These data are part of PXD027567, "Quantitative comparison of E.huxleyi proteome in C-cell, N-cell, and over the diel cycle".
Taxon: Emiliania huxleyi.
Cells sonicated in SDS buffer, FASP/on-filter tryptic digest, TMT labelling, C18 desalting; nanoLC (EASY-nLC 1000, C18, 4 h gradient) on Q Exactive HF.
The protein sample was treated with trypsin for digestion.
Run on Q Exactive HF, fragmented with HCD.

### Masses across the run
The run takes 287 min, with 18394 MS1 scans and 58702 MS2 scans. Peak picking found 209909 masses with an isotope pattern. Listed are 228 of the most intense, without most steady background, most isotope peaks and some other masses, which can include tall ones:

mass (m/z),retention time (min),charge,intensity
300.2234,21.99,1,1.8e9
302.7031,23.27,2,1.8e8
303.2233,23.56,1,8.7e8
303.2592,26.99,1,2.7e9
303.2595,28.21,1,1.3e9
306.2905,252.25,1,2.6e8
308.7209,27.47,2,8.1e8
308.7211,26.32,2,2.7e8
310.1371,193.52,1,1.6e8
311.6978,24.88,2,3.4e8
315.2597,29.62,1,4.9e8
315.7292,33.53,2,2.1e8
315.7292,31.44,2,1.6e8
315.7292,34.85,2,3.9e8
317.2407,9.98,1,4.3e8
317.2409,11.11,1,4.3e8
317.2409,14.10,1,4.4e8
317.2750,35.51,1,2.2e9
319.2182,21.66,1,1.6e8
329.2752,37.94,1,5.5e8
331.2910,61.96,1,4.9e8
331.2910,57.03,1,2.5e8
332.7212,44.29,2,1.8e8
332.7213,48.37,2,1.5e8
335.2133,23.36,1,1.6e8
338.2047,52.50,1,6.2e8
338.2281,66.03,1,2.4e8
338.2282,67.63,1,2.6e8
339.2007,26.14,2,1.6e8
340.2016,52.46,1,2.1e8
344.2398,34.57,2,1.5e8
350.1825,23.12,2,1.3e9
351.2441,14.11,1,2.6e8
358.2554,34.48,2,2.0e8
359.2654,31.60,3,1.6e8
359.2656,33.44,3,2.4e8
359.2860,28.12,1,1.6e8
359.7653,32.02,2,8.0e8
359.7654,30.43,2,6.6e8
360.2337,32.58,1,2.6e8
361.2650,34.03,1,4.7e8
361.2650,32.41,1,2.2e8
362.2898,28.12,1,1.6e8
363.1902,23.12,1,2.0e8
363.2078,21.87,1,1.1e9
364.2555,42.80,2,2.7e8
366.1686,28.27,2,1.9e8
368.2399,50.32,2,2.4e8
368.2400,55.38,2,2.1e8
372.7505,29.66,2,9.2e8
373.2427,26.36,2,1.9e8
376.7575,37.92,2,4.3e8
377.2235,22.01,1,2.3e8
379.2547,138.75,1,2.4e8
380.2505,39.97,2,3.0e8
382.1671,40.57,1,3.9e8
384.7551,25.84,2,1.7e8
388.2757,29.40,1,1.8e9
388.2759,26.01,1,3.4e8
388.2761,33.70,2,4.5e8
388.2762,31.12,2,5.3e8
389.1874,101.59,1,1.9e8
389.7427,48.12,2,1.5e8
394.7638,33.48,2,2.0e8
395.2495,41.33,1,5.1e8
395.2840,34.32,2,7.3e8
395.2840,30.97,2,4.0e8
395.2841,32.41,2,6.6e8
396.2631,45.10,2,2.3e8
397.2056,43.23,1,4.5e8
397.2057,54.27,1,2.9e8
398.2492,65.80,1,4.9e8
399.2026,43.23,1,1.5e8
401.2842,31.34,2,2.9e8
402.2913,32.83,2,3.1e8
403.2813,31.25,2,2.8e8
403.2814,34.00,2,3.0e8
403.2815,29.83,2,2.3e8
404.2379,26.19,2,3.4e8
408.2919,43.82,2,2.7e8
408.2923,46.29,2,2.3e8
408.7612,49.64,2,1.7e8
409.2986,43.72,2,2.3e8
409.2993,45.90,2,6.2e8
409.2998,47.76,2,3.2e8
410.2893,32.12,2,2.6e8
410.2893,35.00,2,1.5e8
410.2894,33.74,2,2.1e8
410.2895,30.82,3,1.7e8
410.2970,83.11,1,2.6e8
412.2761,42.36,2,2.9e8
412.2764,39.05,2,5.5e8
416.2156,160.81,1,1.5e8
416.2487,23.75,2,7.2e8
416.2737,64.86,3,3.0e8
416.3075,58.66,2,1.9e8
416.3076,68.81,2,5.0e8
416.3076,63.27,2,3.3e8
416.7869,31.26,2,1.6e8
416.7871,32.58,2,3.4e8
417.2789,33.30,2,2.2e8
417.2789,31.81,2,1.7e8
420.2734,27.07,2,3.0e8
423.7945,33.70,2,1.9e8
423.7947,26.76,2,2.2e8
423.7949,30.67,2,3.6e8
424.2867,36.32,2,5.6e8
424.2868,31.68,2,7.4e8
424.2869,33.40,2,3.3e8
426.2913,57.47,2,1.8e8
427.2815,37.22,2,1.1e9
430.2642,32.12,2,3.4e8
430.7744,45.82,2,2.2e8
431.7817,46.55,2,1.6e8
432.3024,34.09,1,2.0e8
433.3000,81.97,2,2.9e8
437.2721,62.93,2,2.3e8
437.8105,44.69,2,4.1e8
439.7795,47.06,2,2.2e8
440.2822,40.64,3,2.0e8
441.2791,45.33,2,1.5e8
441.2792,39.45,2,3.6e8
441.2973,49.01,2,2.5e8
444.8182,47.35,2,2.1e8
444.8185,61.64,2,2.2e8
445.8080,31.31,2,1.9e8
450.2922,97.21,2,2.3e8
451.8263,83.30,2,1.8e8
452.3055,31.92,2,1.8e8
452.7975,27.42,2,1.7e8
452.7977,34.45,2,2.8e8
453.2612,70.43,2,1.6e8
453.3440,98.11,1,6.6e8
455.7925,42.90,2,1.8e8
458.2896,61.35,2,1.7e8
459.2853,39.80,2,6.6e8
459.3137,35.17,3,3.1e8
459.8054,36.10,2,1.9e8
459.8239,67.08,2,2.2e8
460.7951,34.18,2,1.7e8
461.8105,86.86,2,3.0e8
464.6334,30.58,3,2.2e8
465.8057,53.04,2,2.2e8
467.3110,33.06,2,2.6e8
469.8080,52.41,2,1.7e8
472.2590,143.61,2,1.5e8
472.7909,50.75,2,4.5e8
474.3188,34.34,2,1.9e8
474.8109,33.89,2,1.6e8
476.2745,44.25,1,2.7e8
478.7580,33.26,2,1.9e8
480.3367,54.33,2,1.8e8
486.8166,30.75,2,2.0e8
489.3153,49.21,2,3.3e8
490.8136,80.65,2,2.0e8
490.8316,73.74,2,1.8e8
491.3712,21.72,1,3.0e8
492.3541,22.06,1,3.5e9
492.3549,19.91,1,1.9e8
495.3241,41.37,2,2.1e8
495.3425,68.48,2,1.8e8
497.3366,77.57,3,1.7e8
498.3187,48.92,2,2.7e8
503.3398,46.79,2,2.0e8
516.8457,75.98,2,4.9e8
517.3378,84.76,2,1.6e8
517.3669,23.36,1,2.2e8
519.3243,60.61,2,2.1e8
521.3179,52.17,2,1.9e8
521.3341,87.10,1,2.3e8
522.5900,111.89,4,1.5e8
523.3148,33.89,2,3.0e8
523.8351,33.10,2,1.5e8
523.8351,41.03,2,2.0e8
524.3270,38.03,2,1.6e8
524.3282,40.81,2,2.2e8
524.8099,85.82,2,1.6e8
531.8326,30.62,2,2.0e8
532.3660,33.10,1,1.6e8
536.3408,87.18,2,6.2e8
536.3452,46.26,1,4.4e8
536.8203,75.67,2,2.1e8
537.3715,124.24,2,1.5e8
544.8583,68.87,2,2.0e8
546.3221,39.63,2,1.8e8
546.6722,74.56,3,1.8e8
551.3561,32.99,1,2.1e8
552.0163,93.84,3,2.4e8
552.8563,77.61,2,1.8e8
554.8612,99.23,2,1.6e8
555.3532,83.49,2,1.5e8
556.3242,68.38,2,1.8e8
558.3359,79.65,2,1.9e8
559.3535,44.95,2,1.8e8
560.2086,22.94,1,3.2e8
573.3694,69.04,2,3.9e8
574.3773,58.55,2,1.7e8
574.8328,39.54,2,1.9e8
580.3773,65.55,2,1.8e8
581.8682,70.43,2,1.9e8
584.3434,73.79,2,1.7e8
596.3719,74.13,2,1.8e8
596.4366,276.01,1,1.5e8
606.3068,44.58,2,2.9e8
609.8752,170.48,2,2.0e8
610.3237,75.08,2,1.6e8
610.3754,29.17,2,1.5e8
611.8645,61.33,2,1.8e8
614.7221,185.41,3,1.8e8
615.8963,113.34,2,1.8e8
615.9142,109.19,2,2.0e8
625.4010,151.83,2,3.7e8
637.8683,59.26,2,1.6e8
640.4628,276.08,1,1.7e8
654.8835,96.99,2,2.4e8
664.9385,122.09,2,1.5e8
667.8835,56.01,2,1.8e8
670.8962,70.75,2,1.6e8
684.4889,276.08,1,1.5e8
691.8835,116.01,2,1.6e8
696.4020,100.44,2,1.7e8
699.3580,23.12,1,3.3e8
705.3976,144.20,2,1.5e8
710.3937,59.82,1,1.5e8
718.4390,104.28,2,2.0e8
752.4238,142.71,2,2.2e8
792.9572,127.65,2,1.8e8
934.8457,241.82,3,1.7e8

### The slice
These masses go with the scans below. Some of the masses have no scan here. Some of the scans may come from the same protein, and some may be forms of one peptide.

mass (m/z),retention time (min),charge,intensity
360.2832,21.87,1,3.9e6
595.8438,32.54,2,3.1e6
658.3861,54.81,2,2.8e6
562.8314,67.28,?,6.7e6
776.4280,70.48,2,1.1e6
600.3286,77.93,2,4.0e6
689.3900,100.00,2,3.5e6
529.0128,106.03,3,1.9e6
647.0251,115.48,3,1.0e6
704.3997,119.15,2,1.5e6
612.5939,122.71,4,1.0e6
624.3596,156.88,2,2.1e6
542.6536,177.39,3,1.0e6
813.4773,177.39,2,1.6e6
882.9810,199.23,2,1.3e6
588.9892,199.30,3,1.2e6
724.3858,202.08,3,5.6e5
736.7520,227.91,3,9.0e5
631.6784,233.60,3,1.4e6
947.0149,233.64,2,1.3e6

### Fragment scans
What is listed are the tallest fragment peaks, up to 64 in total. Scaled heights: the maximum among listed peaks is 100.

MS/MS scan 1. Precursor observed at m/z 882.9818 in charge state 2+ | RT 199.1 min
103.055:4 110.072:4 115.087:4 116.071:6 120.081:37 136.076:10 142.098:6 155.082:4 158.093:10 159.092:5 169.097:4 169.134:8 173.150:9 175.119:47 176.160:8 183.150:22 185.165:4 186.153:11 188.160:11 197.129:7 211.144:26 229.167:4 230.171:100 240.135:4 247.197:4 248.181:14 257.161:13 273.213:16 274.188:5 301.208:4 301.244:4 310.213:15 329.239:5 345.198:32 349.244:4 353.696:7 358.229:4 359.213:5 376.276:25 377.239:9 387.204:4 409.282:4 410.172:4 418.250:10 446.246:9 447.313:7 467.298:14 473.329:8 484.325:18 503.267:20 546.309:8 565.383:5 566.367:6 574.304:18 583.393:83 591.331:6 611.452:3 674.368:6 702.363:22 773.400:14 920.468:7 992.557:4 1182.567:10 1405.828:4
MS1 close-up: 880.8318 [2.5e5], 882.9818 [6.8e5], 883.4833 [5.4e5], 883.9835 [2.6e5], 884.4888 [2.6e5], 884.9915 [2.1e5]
What each peak is:
175.119	y1
274.188	y2
484.325	y4
583.393	y5
992.557	y8
345.198	b1
446.246	b2
503.267	b3
574.304	b4
702.363	b5
773.400	b6
920.468	b7
1182.567	b9
158.093	y1-NH3
257.161	y2-NH3
467.298	y4-NH3
566.367	y5-NH3
418.250	a2
546.309	a4
674.368	a5
169.134	int(VP-CO)
183.150	int(PL-CO)
197.129	int(VP)
211.144	int(PL)
310.213	int(VPL)
409.282	int(VPLV)
410.172	int(FFD)
120.081	immonium F
230.171	intact tag
Leading candidate: (+229.16)-DTGAQAFFDVPLVR
Confidence: confident
Could also be: none in contention
From: Lysine 2,3-aminomutase (EHUX00137_LOCUS1596, A0A7S3VXA5)

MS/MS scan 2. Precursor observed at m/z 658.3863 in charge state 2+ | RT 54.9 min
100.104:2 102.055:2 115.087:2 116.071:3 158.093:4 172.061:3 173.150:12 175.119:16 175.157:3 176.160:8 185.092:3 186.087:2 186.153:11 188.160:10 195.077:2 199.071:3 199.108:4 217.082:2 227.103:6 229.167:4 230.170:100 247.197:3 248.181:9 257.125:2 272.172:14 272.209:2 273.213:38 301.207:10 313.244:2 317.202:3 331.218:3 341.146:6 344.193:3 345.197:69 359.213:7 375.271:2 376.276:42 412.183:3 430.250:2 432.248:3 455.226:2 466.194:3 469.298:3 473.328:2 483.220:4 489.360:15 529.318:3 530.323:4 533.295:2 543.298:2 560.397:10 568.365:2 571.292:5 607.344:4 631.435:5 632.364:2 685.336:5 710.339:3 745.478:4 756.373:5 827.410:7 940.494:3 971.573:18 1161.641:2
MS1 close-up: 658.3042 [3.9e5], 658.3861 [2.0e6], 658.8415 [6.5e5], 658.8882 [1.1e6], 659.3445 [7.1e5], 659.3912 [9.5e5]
What each peak is:
376.276	y1
489.360	y2
560.397	y3
631.435	y4
745.478	y5
971.573	y7
345.197	b1
571.292	b3
685.336	b4
756.373	b5
827.410	b6
940.494	b7
317.202	a1
543.298	a3
257.125	int(NAA)
341.146	int(PEN)
412.183	int(PENA)
483.220	int(PENAA)
102.055	immonium E
230.170	intact tag
Leading candidate: (+229.16)-DPENAAIK(+229.16)
Confidence: confident
Could also be: none in contention
From: Tetratricopeptide repeat protein (EMIHUDRAFT_105039, R1DJG5)

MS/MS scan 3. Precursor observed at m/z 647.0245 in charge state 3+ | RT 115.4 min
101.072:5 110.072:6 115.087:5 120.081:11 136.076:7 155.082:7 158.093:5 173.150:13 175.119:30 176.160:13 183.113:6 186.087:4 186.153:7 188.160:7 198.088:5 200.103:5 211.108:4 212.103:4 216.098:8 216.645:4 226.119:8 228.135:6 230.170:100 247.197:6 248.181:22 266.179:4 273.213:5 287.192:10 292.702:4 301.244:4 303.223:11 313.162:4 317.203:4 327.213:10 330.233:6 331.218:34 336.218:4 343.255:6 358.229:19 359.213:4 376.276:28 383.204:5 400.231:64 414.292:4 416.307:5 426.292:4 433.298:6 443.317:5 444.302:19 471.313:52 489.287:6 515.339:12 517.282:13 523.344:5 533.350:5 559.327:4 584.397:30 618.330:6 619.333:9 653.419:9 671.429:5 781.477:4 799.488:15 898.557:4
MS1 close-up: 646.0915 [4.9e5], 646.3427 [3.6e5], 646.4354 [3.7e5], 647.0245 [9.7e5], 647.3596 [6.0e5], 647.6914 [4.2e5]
What each peak is:
175.119	y1
400.231	y3
287.192	b1
358.229	b2
471.313	b3
584.397	b4
671.429	b5
799.488	b6
898.557	b7
158.093	y1-NH3
383.204	y3-NH3
653.419	b5-H2O
781.477	b6-H2O
330.233	a2
443.317	a3
186.087	int(AGG)
200.103	int(GAA)
101.072	immonium Q
230.170	intact tag
Leading candidate: (+229.16)-GALLSQVQAGGAAADPQR
Confidence: confident
Could also be: none in contention
From: Tetratricopeptide repeat protein (EMIHUDRAFT_105039, R1DJG5)

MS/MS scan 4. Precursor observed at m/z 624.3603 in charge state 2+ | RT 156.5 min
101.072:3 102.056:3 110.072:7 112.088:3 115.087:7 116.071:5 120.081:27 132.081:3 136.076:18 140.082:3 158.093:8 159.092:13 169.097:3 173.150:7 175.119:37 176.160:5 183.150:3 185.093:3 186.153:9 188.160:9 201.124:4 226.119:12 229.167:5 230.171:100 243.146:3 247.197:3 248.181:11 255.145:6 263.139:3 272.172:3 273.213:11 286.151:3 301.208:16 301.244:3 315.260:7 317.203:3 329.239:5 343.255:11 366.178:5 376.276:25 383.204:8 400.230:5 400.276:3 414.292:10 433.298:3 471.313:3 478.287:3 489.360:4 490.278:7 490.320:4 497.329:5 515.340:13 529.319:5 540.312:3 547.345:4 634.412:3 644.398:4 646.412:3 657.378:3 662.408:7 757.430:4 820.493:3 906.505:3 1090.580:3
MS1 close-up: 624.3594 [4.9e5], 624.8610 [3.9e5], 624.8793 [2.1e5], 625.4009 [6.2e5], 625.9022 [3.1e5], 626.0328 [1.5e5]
What each peak is:
175.119	y1
400.230	y3
301.208	b1
414.292	b2
515.340	b3
662.408	b4
158.093	y1-NH3
286.151	y2-NH3
383.204	y3-NH3
497.329	b3-H2O
644.398	b4-H2O
273.213	a1
634.412	a4
101.072	immonium Q
112.088	immonium R-NH3
120.081	immonium F
159.092	immonium W
230.171	intact tag
Leading candidate: (+229.16)-ALTFWPQR
Confidence: confident
Could also be: none in contention
From: Lysine 2,3-aminomutase (EHUX00137_LOCUS1596, A0A7S3VXA5)

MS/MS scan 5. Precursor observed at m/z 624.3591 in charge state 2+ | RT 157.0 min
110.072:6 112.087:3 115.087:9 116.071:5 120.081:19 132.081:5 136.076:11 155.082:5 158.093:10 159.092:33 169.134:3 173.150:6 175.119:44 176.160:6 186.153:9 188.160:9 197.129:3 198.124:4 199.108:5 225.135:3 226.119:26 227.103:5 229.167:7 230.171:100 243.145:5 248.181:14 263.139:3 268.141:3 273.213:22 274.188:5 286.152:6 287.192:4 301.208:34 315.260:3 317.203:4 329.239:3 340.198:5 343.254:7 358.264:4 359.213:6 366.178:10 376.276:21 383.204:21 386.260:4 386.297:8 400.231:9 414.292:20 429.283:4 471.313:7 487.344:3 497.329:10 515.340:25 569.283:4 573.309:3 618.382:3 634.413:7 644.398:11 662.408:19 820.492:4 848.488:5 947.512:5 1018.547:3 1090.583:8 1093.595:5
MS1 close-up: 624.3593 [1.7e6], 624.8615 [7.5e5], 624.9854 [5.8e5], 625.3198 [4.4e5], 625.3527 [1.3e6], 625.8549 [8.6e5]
Same precursor as scan 4. The peaks in common include scan 4's b1, b2, b3, b4, y1 and y3.
What each peak is:
175.119	y1
400.231	y3
947.512	y7
301.208	b1
414.292	b2
515.340	b3
662.408	b4
848.488	b5
158.093	y1-NH3
286.152	y2-NH3
383.204	y3-NH3
569.283	y4-NH3
497.329	b3-H2O
644.398	b4-H2O
273.213	a1
386.297	a2
487.344	a3
634.413	a4
820.492	a5
198.124	int(PQ-CO)
226.119	int(PQ)
112.087	immonium R-NH3
120.081	immonium F
159.092	immonium W
230.171	intact tag
Leading candidate: (+229.16)-ALTFWPQR
Confidence: confident
Could also be: none in contention
From: Lysine 2,3-aminomutase (EHUX00137_LOCUS1596, A0A7S3VXA5)

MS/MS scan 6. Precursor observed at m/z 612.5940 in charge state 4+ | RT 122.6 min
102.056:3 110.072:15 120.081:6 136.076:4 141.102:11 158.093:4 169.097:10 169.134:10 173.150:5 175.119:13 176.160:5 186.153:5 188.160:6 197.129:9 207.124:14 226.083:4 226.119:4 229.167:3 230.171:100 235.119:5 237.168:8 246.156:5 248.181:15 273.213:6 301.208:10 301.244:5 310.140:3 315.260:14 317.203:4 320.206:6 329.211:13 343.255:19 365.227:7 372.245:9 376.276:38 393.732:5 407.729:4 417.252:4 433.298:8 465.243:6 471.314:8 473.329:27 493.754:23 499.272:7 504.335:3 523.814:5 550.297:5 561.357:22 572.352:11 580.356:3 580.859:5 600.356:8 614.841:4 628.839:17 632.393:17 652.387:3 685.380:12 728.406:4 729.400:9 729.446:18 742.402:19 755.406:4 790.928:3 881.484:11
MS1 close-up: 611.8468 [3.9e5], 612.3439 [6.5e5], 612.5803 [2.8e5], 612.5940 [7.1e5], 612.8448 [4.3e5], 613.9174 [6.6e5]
What each peak is:
376.276	y1
504.335	y2
561.357	y3
632.393	y4
729.446	y5
365.227	y5²⁺
301.208	b1
372.245	b2
471.314	b3
600.356	b4
729.400	b5
628.839	b9²⁺
685.380	b10²⁺
742.402	b11²⁺
790.928	b12²⁺
273.213	a1
226.119	int(PAG)
102.056	immonium E
110.072	immonium H
230.171	intact tag
Leading candidate: (+229.16)-AAVEEIREELNPHPAGQK(+229.16) via the M+1 peak
Confidence: confident
Could also be: none in contention
From: Lysine 2,3-aminomutase (EHUX00137_LOCUS1596, A0A7S3VXA5)

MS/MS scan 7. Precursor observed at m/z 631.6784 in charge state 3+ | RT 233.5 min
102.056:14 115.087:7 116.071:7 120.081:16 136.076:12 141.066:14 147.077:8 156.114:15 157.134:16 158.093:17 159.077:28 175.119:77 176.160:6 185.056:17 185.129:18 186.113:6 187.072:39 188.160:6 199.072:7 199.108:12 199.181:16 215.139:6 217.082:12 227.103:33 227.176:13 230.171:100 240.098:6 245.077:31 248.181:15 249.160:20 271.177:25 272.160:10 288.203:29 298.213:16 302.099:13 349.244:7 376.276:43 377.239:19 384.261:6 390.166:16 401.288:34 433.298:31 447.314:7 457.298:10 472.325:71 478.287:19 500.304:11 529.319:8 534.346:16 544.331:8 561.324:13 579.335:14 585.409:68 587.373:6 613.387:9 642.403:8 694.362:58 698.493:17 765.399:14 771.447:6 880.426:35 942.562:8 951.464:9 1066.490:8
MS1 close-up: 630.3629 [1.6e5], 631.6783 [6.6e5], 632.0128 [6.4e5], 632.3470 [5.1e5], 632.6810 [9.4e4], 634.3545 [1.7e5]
What each peak is:
175.119	y1
288.203	y2
401.288	y3
472.325	y4
585.409	y5
698.493	y6
942.562	y8
377.239	b1
478.287	b2
579.335	b3
694.362	b4
765.399	b5
880.426	b6
951.464	b7
1066.490	b8
158.093	y1-NH3
271.177	y2-NH3
384.261	y3-NH3
561.324	b3-H2O
349.244	a1
157.134	int(LA-CO)
159.077	int(DA-CO)
185.129	int(LA)
187.072	int(DA)
199.072	int(TD-H2O)
199.181	int(LL-CO)
217.082	int(TD)
227.176	int(LL)
245.077	int(DE)
298.213	int(LLA)
302.099	int(DAD)
102.056	immonium E
120.081	immonium F
230.171	intact tag
Leading candidate: (+229.16)-FTTDADADELLALLR
Confidence: confident
Could also be: none in contention
From: Lysine 2,3-aminomutase (EHUX00137_LOCUS1596, A0A7S3VXA5)

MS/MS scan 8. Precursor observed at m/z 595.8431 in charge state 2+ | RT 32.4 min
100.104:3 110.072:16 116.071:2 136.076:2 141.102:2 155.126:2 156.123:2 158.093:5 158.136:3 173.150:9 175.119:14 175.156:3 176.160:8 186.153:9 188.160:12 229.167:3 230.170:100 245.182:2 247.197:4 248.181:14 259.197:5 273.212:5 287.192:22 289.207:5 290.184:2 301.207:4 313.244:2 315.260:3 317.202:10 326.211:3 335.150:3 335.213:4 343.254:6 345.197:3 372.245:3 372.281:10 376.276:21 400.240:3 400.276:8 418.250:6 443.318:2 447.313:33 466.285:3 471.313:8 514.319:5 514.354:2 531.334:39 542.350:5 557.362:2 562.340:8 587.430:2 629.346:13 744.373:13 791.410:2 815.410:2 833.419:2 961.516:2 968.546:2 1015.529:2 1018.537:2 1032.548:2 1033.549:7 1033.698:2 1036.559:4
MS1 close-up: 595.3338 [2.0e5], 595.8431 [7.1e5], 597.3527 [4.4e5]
What each peak is:
376.276	y1
447.313	y2
562.340	y3
791.410	y5
287.192	b1
400.276	b2
514.319	b3
629.346	b4
744.373	b5
815.410	b6
259.197	a1
372.281	a2
230.170	intact tag
Leading candidate: (+229.16)-GINDDAK(+229.16)
Confidence: confident
Could also be: none in contention
From: Lysine 2,3-aminomutase (EHUX00137_LOCUS1596, A0A7S3VXA5)

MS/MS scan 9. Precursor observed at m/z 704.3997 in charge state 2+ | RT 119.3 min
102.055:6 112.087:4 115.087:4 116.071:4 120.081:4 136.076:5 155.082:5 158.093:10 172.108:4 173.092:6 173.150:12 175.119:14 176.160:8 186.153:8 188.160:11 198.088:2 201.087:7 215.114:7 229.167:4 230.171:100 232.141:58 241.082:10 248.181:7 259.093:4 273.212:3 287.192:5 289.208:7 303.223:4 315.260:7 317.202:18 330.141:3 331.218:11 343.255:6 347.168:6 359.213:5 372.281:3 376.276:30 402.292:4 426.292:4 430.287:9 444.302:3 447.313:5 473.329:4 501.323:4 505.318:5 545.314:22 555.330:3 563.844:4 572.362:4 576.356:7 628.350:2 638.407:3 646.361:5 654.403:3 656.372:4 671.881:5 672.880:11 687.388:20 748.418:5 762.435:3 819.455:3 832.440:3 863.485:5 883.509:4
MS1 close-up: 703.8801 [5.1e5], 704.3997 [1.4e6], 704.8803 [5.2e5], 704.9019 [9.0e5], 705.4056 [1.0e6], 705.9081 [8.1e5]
What each peak is:
376.276	y1
505.318	y2
576.356	y3
762.435	y4
863.485	y5
317.202	b1
430.287	b2
545.314	b3
646.361	b4
832.440	b5
628.350	b4-H2O
289.208	a1
402.292	a2
102.055	immonium E
230.171	intact tag
Leading candidate: (+229.16)-SLDTWAEK(+229.16)
Confidence: confident
Could also be: none in contention
From: Lysine 2,3-aminomutase (EHUX00137_LOCUS1596, A0A7S3VXA5)

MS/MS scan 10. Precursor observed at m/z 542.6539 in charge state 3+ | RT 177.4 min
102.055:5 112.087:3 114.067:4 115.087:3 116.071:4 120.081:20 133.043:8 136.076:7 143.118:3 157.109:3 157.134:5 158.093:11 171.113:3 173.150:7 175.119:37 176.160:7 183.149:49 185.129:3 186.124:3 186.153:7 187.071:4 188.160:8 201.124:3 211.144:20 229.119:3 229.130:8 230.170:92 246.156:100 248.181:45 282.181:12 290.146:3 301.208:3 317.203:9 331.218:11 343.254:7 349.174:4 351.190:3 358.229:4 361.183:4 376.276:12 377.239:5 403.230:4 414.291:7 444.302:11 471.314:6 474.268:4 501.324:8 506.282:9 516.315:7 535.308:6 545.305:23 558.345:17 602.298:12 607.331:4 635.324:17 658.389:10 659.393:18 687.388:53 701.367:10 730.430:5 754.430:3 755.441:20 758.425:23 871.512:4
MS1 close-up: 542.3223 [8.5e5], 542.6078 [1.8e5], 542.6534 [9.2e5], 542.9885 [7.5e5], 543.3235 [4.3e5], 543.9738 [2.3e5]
What each peak is:
175.119	y1
246.156	y2
361.183	y3
474.268	y4
545.305	y5
658.389	y6
755.441	y7
331.218	b1
444.302	b2
501.324	b3
558.345	b4
687.388	b5
758.425	b6
871.512	b7
157.109	y1-H2O
158.093	y1-NH3
229.130	y2-NH3
659.393	a5
730.430	a6
143.118	int(LG-CO)
157.134	int(AL-CO)
171.113	int(LG)
183.149	int(LP-CO)
185.129	int(AL)
187.071	int(GE)
201.124	int(LD-CO)
211.144	int(LP)
229.119	int(LD)
282.181	int(ALP)
102.055	immonium E
112.087	immonium R-NH3
230.170	intact tag
Leading candidate: (+229.16)-TLGGEALPLALDAR
Confidence: confident
Could also be: none in contention
From: Tetratricopeptide repeat protein (EMIHUDRAFT_105039, R1DJG5)

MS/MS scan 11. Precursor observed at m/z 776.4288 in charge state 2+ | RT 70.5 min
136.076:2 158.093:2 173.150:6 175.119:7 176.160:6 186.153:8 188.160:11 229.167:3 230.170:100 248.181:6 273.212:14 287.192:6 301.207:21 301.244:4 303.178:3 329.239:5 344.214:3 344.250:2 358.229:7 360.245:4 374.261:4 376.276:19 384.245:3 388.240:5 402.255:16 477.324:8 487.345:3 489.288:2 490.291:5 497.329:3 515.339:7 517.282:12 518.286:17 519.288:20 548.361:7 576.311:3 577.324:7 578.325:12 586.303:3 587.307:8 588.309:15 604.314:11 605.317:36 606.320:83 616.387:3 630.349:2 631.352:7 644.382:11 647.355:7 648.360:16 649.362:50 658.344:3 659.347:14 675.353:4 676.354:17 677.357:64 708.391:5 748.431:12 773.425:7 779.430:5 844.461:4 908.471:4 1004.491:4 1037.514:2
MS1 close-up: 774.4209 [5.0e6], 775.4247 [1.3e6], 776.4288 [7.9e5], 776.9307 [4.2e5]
What each peak is:
376.276	y1
477.324	y2
548.361	y3
708.391	y4
779.430	y5
908.471	y6
1037.514	y7
301.207	b1
402.255	b2
515.339	b3
644.382	b4
773.425	b5
844.461	b6
1004.491	b7
384.245	b2-H2O
497.329	b3-H2O
273.212	a1
374.261	a2
487.345	a3
616.387	a4
230.170	intact tag
Leading candidate: (+229.16)-ATLEEAC(+57.02)ATK(+229.16)
Confidence: confident
Could also be: none in contention
From: Lysine 2,3-aminomutase (EHUX00137_LOCUS1596, A0A7S3VXA5)

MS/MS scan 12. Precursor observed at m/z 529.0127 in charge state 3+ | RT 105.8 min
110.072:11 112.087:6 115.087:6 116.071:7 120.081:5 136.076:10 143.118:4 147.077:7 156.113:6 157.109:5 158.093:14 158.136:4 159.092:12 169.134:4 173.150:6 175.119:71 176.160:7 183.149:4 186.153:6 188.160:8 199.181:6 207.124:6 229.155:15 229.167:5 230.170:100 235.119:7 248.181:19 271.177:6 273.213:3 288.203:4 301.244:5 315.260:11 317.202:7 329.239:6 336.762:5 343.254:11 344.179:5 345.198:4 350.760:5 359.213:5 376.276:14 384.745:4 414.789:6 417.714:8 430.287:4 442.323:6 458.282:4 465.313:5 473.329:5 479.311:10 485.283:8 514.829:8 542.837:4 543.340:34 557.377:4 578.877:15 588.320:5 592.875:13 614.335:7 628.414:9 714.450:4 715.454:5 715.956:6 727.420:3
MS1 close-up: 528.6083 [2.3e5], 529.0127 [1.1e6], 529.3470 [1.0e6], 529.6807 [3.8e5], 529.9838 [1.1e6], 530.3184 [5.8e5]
What each peak is:
175.119	y1
288.203	y2
557.377	y5
628.414	y6
343.254	b1
350.760	b2²⁺
414.789	b3²⁺
479.311	b4²⁺
514.829	b5²⁺
543.340	b6²⁺
592.875	b7²⁺
157.109	y1-H2O
158.093	y1-NH3
271.177	y2-NH3
315.260	a1
112.087	immonium R-NH3
230.170	intact tag
Leading candidate: (+229.16)-LK(+229.16)QEAGVIIR
Confidence: confident
Could also be: none in contention
From: Lysine 2,3-aminomutase (EHUX00137_LOCUS1596, A0A7S3VXA5)

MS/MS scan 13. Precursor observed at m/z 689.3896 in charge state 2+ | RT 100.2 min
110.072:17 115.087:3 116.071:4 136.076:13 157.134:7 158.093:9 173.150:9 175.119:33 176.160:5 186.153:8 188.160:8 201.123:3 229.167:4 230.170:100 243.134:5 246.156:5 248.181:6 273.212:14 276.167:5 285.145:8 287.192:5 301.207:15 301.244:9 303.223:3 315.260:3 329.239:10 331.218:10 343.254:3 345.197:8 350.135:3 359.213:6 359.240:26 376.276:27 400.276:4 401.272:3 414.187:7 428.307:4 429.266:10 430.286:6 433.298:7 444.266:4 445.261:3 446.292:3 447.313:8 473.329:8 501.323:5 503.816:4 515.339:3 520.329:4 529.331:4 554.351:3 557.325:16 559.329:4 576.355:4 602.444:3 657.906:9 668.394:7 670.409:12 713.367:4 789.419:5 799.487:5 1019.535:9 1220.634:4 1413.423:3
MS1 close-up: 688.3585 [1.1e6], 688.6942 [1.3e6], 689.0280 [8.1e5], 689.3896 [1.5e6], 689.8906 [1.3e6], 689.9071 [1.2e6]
What each peak is:
175.119	y1
359.240	y3
301.207	b1
429.266	b2
557.325	b3
670.409	b4
1019.535	b7
158.093	y1-NH3
273.212	a1
401.272	a2
529.331	a3
350.135	int(YAD)
136.076	immonium Y
230.170	intact tag
Leading candidate: (+229.16)-AQQLYADAIR
Confidence: likely
Could also be: none in contention
From: Lysine 2,3-aminomutase (EHUX00137_LOCUS1596, A0A7S3VXA5), if the peptide is right

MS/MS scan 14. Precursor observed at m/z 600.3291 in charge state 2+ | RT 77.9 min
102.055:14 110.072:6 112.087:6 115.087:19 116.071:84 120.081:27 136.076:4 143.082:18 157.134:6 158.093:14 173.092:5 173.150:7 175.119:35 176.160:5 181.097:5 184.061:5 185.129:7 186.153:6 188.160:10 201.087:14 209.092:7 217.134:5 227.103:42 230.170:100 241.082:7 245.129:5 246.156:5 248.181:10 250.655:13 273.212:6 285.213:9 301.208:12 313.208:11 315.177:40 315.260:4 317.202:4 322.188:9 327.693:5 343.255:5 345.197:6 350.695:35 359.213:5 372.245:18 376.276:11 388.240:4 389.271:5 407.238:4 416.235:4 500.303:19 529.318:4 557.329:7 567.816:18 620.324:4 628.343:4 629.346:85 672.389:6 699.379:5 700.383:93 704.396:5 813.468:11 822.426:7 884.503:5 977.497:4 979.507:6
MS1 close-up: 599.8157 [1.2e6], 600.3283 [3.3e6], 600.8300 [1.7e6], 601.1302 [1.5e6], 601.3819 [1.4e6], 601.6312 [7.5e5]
What each peak is:
116.071	y1
301.208	b1
372.245	b2
500.303	b3
629.346	b4
700.383	b5
813.468	b6
884.503	b7
227.103	y2-H2O
273.212	a1
672.389	a5
102.055	immonium E
230.170	intact tag
Leading candidate: (+229.16)-AAQEAIAAEP
Confidence: probable
Could also be: none in contention
From: Tetratricopeptide repeat protein (EMIHUDRAFT_105039, R1DJG5)

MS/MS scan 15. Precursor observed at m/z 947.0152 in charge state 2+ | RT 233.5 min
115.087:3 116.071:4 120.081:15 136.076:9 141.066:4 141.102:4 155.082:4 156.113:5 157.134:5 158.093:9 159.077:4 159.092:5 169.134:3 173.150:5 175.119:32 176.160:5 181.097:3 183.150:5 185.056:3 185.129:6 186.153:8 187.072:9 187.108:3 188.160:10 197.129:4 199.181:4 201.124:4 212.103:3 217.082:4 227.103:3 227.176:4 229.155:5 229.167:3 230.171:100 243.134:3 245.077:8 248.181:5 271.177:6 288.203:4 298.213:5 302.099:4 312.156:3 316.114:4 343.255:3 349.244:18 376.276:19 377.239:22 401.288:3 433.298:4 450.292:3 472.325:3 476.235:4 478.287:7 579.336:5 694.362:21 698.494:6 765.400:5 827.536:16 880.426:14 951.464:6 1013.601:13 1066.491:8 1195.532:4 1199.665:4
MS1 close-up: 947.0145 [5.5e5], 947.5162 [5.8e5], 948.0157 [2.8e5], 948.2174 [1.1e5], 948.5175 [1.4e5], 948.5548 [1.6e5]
The same neutral mass as scan 7, at another charge and at about the same time. Shared peaks include that scan's b6, b7, b8, y1, y2, y3, y4 and y6.
What each peak is:
175.119	y1
288.203	y2
401.288	y3
472.325	y4
698.494	y6
827.536	y7
1013.601	y9
1199.665	y11
377.239	b1
478.287	b2
579.336	b3
694.362	b4
765.400	b5
880.426	b6
951.464	b7
1066.491	b8
1195.532	b9
158.093	y1-NH3
271.177	y2-NH3
349.244	a1
450.292	a2
157.134	int(LA-CO)
159.077	int(DA-CO)
185.129	int(LA)
187.072	int(DA)
199.181	int(LL-CO)
217.082	int(TD)
227.176	int(LL)
243.134	int(EL)
245.077	int(DE)
298.213	int(LLA)
302.099	int(DAD)
316.114	int(ADE)
120.081	immonium F
230.171	intact tag
Leading candidate: (+229.16)-FTTDADADELLALLR
Confidence: confident
Could also be: none in contention
From: Lysine 2,3-aminomutase (EHUX00137_LOCUS1596, A0A7S3VXA5)

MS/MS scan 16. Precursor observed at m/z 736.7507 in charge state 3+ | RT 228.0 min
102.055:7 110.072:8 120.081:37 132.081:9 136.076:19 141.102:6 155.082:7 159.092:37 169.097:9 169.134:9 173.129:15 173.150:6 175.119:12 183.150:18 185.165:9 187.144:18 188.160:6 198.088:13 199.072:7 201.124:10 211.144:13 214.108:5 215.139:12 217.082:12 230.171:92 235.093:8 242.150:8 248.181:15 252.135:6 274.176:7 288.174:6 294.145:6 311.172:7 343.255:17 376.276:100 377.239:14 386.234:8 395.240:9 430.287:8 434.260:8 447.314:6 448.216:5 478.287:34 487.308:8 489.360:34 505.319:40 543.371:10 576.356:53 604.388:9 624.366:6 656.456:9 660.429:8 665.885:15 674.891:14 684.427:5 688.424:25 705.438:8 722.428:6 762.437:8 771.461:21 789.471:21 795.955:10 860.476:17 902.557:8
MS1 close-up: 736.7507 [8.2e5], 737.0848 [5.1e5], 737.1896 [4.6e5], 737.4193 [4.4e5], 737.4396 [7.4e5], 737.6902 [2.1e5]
Compared with scan 9, the neutral mass is about 800.45 Da heavier. Shared peaks include scan 9's y1, y2, y3 and y4.
What each peak is:
376.276	y1
505.319	y2
576.356	y3
762.437	y4
377.239	b1
478.287	b2
688.424	b4
789.471	b5
902.557	b6
487.308	y2-H2O
771.461	b5-H2O
660.429	a4
173.129	int(SL-CO)
183.150	int(PI-CO)
187.144	int(IT-CO)
199.072	int(DT-H2O)
201.124	int(SL)
211.144	int(PI)
215.139	int(IT)
217.082	int(DT)
242.150	int(LQ)
102.055	immonium E
120.081	immonium F
159.092	immonium W
230.171	intact tag
Leading candidate: (+229.16)-FTPITLQSLDTWAEK(+229.16)
Confidence: confident
Could also be: none in contention
From: Lysine 2,3-aminomutase (EHUX00137_LOCUS1596, A0A7S3VXA5)

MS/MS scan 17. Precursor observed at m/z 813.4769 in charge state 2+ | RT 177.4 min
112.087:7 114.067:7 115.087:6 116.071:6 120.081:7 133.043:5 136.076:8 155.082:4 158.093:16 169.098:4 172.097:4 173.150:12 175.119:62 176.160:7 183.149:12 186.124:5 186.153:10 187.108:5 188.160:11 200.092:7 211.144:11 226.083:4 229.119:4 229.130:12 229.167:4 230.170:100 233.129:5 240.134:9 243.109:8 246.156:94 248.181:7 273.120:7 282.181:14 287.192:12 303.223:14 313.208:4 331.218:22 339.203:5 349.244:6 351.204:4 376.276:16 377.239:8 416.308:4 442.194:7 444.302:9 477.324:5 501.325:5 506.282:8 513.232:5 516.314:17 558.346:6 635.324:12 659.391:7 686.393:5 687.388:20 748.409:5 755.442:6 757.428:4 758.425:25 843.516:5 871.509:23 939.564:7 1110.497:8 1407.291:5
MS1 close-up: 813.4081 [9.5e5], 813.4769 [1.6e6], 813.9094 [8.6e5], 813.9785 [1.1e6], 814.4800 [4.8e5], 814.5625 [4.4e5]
Same neutral mass as scan 10, at another charge and at about the same time. The peaks in common include that scan's b3, b4, b5, b6, b7, y1, y2 and y7.
What each peak is:
175.119	y1
246.156	y2
755.442	y7
939.564	y9
331.218	b1
444.302	b2
501.325	b3
558.346	b4
687.388	b5
758.425	b6
871.509	b7
158.093	y1-NH3
229.130	y2-NH3
303.223	a1
416.308	a2
659.391	a5
843.516	a7
183.149	int(LP-CO)
211.144	int(LP)
229.119	int(LD)
282.181	int(ALP)
112.087	immonium R-NH3
230.170	intact tag
Leading candidate: (+229.16)-TLGGEALPLALDAR
Confidence: confident
Could also be: none in contention
From: Tetratricopeptide repeat protein (EMIHUDRAFT_105039, R1DJG5)
Further peaks fit a co-eluting peptide: (+229.16)-FEELC(+57.02)SDLIDR (2+), giving b2 506.282, y4 516.314, b3 635.324, b4 748.409, b7 1110.497

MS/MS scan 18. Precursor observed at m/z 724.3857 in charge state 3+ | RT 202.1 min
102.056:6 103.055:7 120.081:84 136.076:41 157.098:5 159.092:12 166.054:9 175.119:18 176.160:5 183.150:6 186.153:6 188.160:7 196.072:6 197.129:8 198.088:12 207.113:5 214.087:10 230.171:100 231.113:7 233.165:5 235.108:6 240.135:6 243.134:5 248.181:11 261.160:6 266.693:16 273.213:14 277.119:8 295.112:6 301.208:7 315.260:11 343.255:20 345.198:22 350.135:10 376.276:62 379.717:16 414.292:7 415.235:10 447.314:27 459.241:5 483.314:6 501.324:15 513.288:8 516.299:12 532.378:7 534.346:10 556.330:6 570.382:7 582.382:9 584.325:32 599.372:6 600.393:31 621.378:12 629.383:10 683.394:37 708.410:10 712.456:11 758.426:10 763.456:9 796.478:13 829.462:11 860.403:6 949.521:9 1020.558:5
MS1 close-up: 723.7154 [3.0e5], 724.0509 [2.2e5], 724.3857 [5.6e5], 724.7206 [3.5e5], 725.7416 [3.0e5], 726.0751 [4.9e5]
What each peak is:
376.276	y1
447.314	y2
534.346	y3
621.378	y4
708.410	y5
301.208	b1
414.292	b2
501.324	b3
600.393	b4
763.456	b5
949.521	b7
1020.558	b8
483.314	b3-H2O
582.382	b4-H2O
273.213	a1
350.135	int(YAD)
120.081	immonium F
136.076	immonium Y
230.171	intact tag
Leading candidate: (+229.16)-ALSVYADAFM(+15.99)FSSSAK(+229.16) via the M+2 peak
Confidence: confident
Could also be: none in contention
From: Tetratricopeptide repeat protein (EMIHUDRAFT_105039, R1DJG5)

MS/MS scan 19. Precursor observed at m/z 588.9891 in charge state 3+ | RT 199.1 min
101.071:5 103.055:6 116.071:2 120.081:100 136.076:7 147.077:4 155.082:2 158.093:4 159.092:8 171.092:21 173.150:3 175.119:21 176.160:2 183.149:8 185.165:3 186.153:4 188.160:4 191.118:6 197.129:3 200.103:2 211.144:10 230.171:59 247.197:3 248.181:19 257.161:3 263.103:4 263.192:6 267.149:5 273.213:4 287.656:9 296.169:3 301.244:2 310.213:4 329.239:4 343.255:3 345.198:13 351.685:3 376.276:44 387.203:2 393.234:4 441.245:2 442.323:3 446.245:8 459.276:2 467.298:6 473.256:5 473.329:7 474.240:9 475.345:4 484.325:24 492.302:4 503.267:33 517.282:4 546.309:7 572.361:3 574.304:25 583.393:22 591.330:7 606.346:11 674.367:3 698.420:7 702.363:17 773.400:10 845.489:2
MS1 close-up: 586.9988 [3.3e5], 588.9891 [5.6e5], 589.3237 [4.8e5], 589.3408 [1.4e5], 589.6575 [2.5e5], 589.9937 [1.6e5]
Same neutral mass as scan 1, in a different charge state and at about the same time. Shared peaks include that scan's b2, b3, b4, b5, b6, y1, y4 and y5.
What each peak is:
175.119	y1
484.325	y4
583.393	y5
698.420	y6
845.489	y7
345.198	b1
446.245	b2
503.267	b3
574.304	b4
702.363	b5
773.400	b6
158.093	y1-NH3
257.161	y2-NH3
467.298	y4-NH3
546.309	a4
674.367	a5
183.149	int(PL-CO)
197.129	int(VP)
200.103	int(AQ)
211.144	int(PL)
263.103	int(FD)
310.213	int(VPL)
101.071	immonium Q
120.081	immonium F
230.171	intact tag
Leading candidate: (+229.16)-DTGAQAFFDVPLVR
Confidence: confident
Could also be: none in contention
From: Lysine 2,3-aminomutase (EHUX00137_LOCUS1596, A0A7S3VXA5)

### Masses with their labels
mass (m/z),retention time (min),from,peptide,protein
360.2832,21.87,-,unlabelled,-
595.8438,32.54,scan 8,(+229.16)-GINDDAK(+229.16),"Lysine 2,3-aminomutase (A0A7S3VXA5)"
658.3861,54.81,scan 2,(+229.16)-DPENAAIK(+229.16),Tetratricopeptide repeat protein (R1DJG5)
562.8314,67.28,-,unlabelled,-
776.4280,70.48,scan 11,(+229.16)-ATLEEAC(+57.02)ATK(+229.16),"Lysine 2,3-aminomutase (A0A7S3VXA5)"
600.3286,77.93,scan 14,(+229.16)-AAQEAIAAEP,Tetratricopeptide repeat protein (R1DJG5)
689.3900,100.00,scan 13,(+229.16)-AQQLYADAIR (uncertain),"Lysine 2,3-aminomutase (A0A7S3VXA5), if the peptide is right"
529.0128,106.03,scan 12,(+229.16)-LK(+229.16)QEAGVIIR,"Lysine 2,3-aminomutase (A0A7S3VXA5)"
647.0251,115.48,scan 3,(+229.16)-GALLSQVQAGGAAADPQR,Tetratricopeptide repeat protein (R1DJG5)
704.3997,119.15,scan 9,(+229.16)-SLDTWAEK(+229.16),"Lysine 2,3-aminomutase (A0A7S3VXA5)"
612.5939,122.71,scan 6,(+229.16)-AAVEEIREELNPHPAGQK(+229.16) via the M+1 peak,"Lysine 2,3-aminomutase (A0A7S3VXA5)"
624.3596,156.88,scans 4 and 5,(+229.16)-ALTFWPQR,"Lysine 2,3-aminomutase (A0A7S3VXA5)"
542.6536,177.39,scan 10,(+229.16)-TLGGEALPLALDAR,Tetratricopeptide repeat protein (R1DJG5)
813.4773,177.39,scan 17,(+229.16)-TLGGEALPLALDAR,Tetratricopeptide repeat protein (R1DJG5)
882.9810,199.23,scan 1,(+229.16)-DTGAQAFFDVPLVR,"Lysine 2,3-aminomutase (A0A7S3VXA5)"
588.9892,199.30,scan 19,(+229.16)-DTGAQAFFDVPLVR,"Lysine 2,3-aminomutase (A0A7S3VXA5)"
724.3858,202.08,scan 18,(+229.16)-ALSVYADAFM(+15.99)FSSSAK(+229.16) via the M+2 peak,Tetratricopeptide repeat protein (R1DJG5)
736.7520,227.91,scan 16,(+229.16)-FTPITLQSLDTWAEK(+229.16),"Lysine 2,3-aminomutase (A0A7S3VXA5)"
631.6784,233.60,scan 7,(+229.16)-FTTDADADELLALLR,"Lysine 2,3-aminomutase (A0A7S3VXA5)"
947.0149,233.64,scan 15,(+229.16)-FTTDADADELLALLR,"Lysine 2,3-aminomutase (A0A7S3VXA5)"

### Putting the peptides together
- Scans 1, 4, 5, 6, 7, 8, 9, 11, 12, 15, 16 and 19: 9 peptides of Lysine 2,3-aminomutase (EHUX00137_LOCUS1596, A0A7S3VXA5). These scans cover residues 84-98, 159-168, 175-192, 305-327, 361-370, 378-384 and 408-421 of its 532 residues. Scan 13 may belong here too.
- Scans 2, 3, 10, 14, 17 and 18: 5 peptides of Tetratricopeptide repeat protein (EMIHUDRAFT_105039, R1DJG5). These scans cover residues 50-67, 96-103, 140-153, 162-177 and 300-309 of its 309 residues.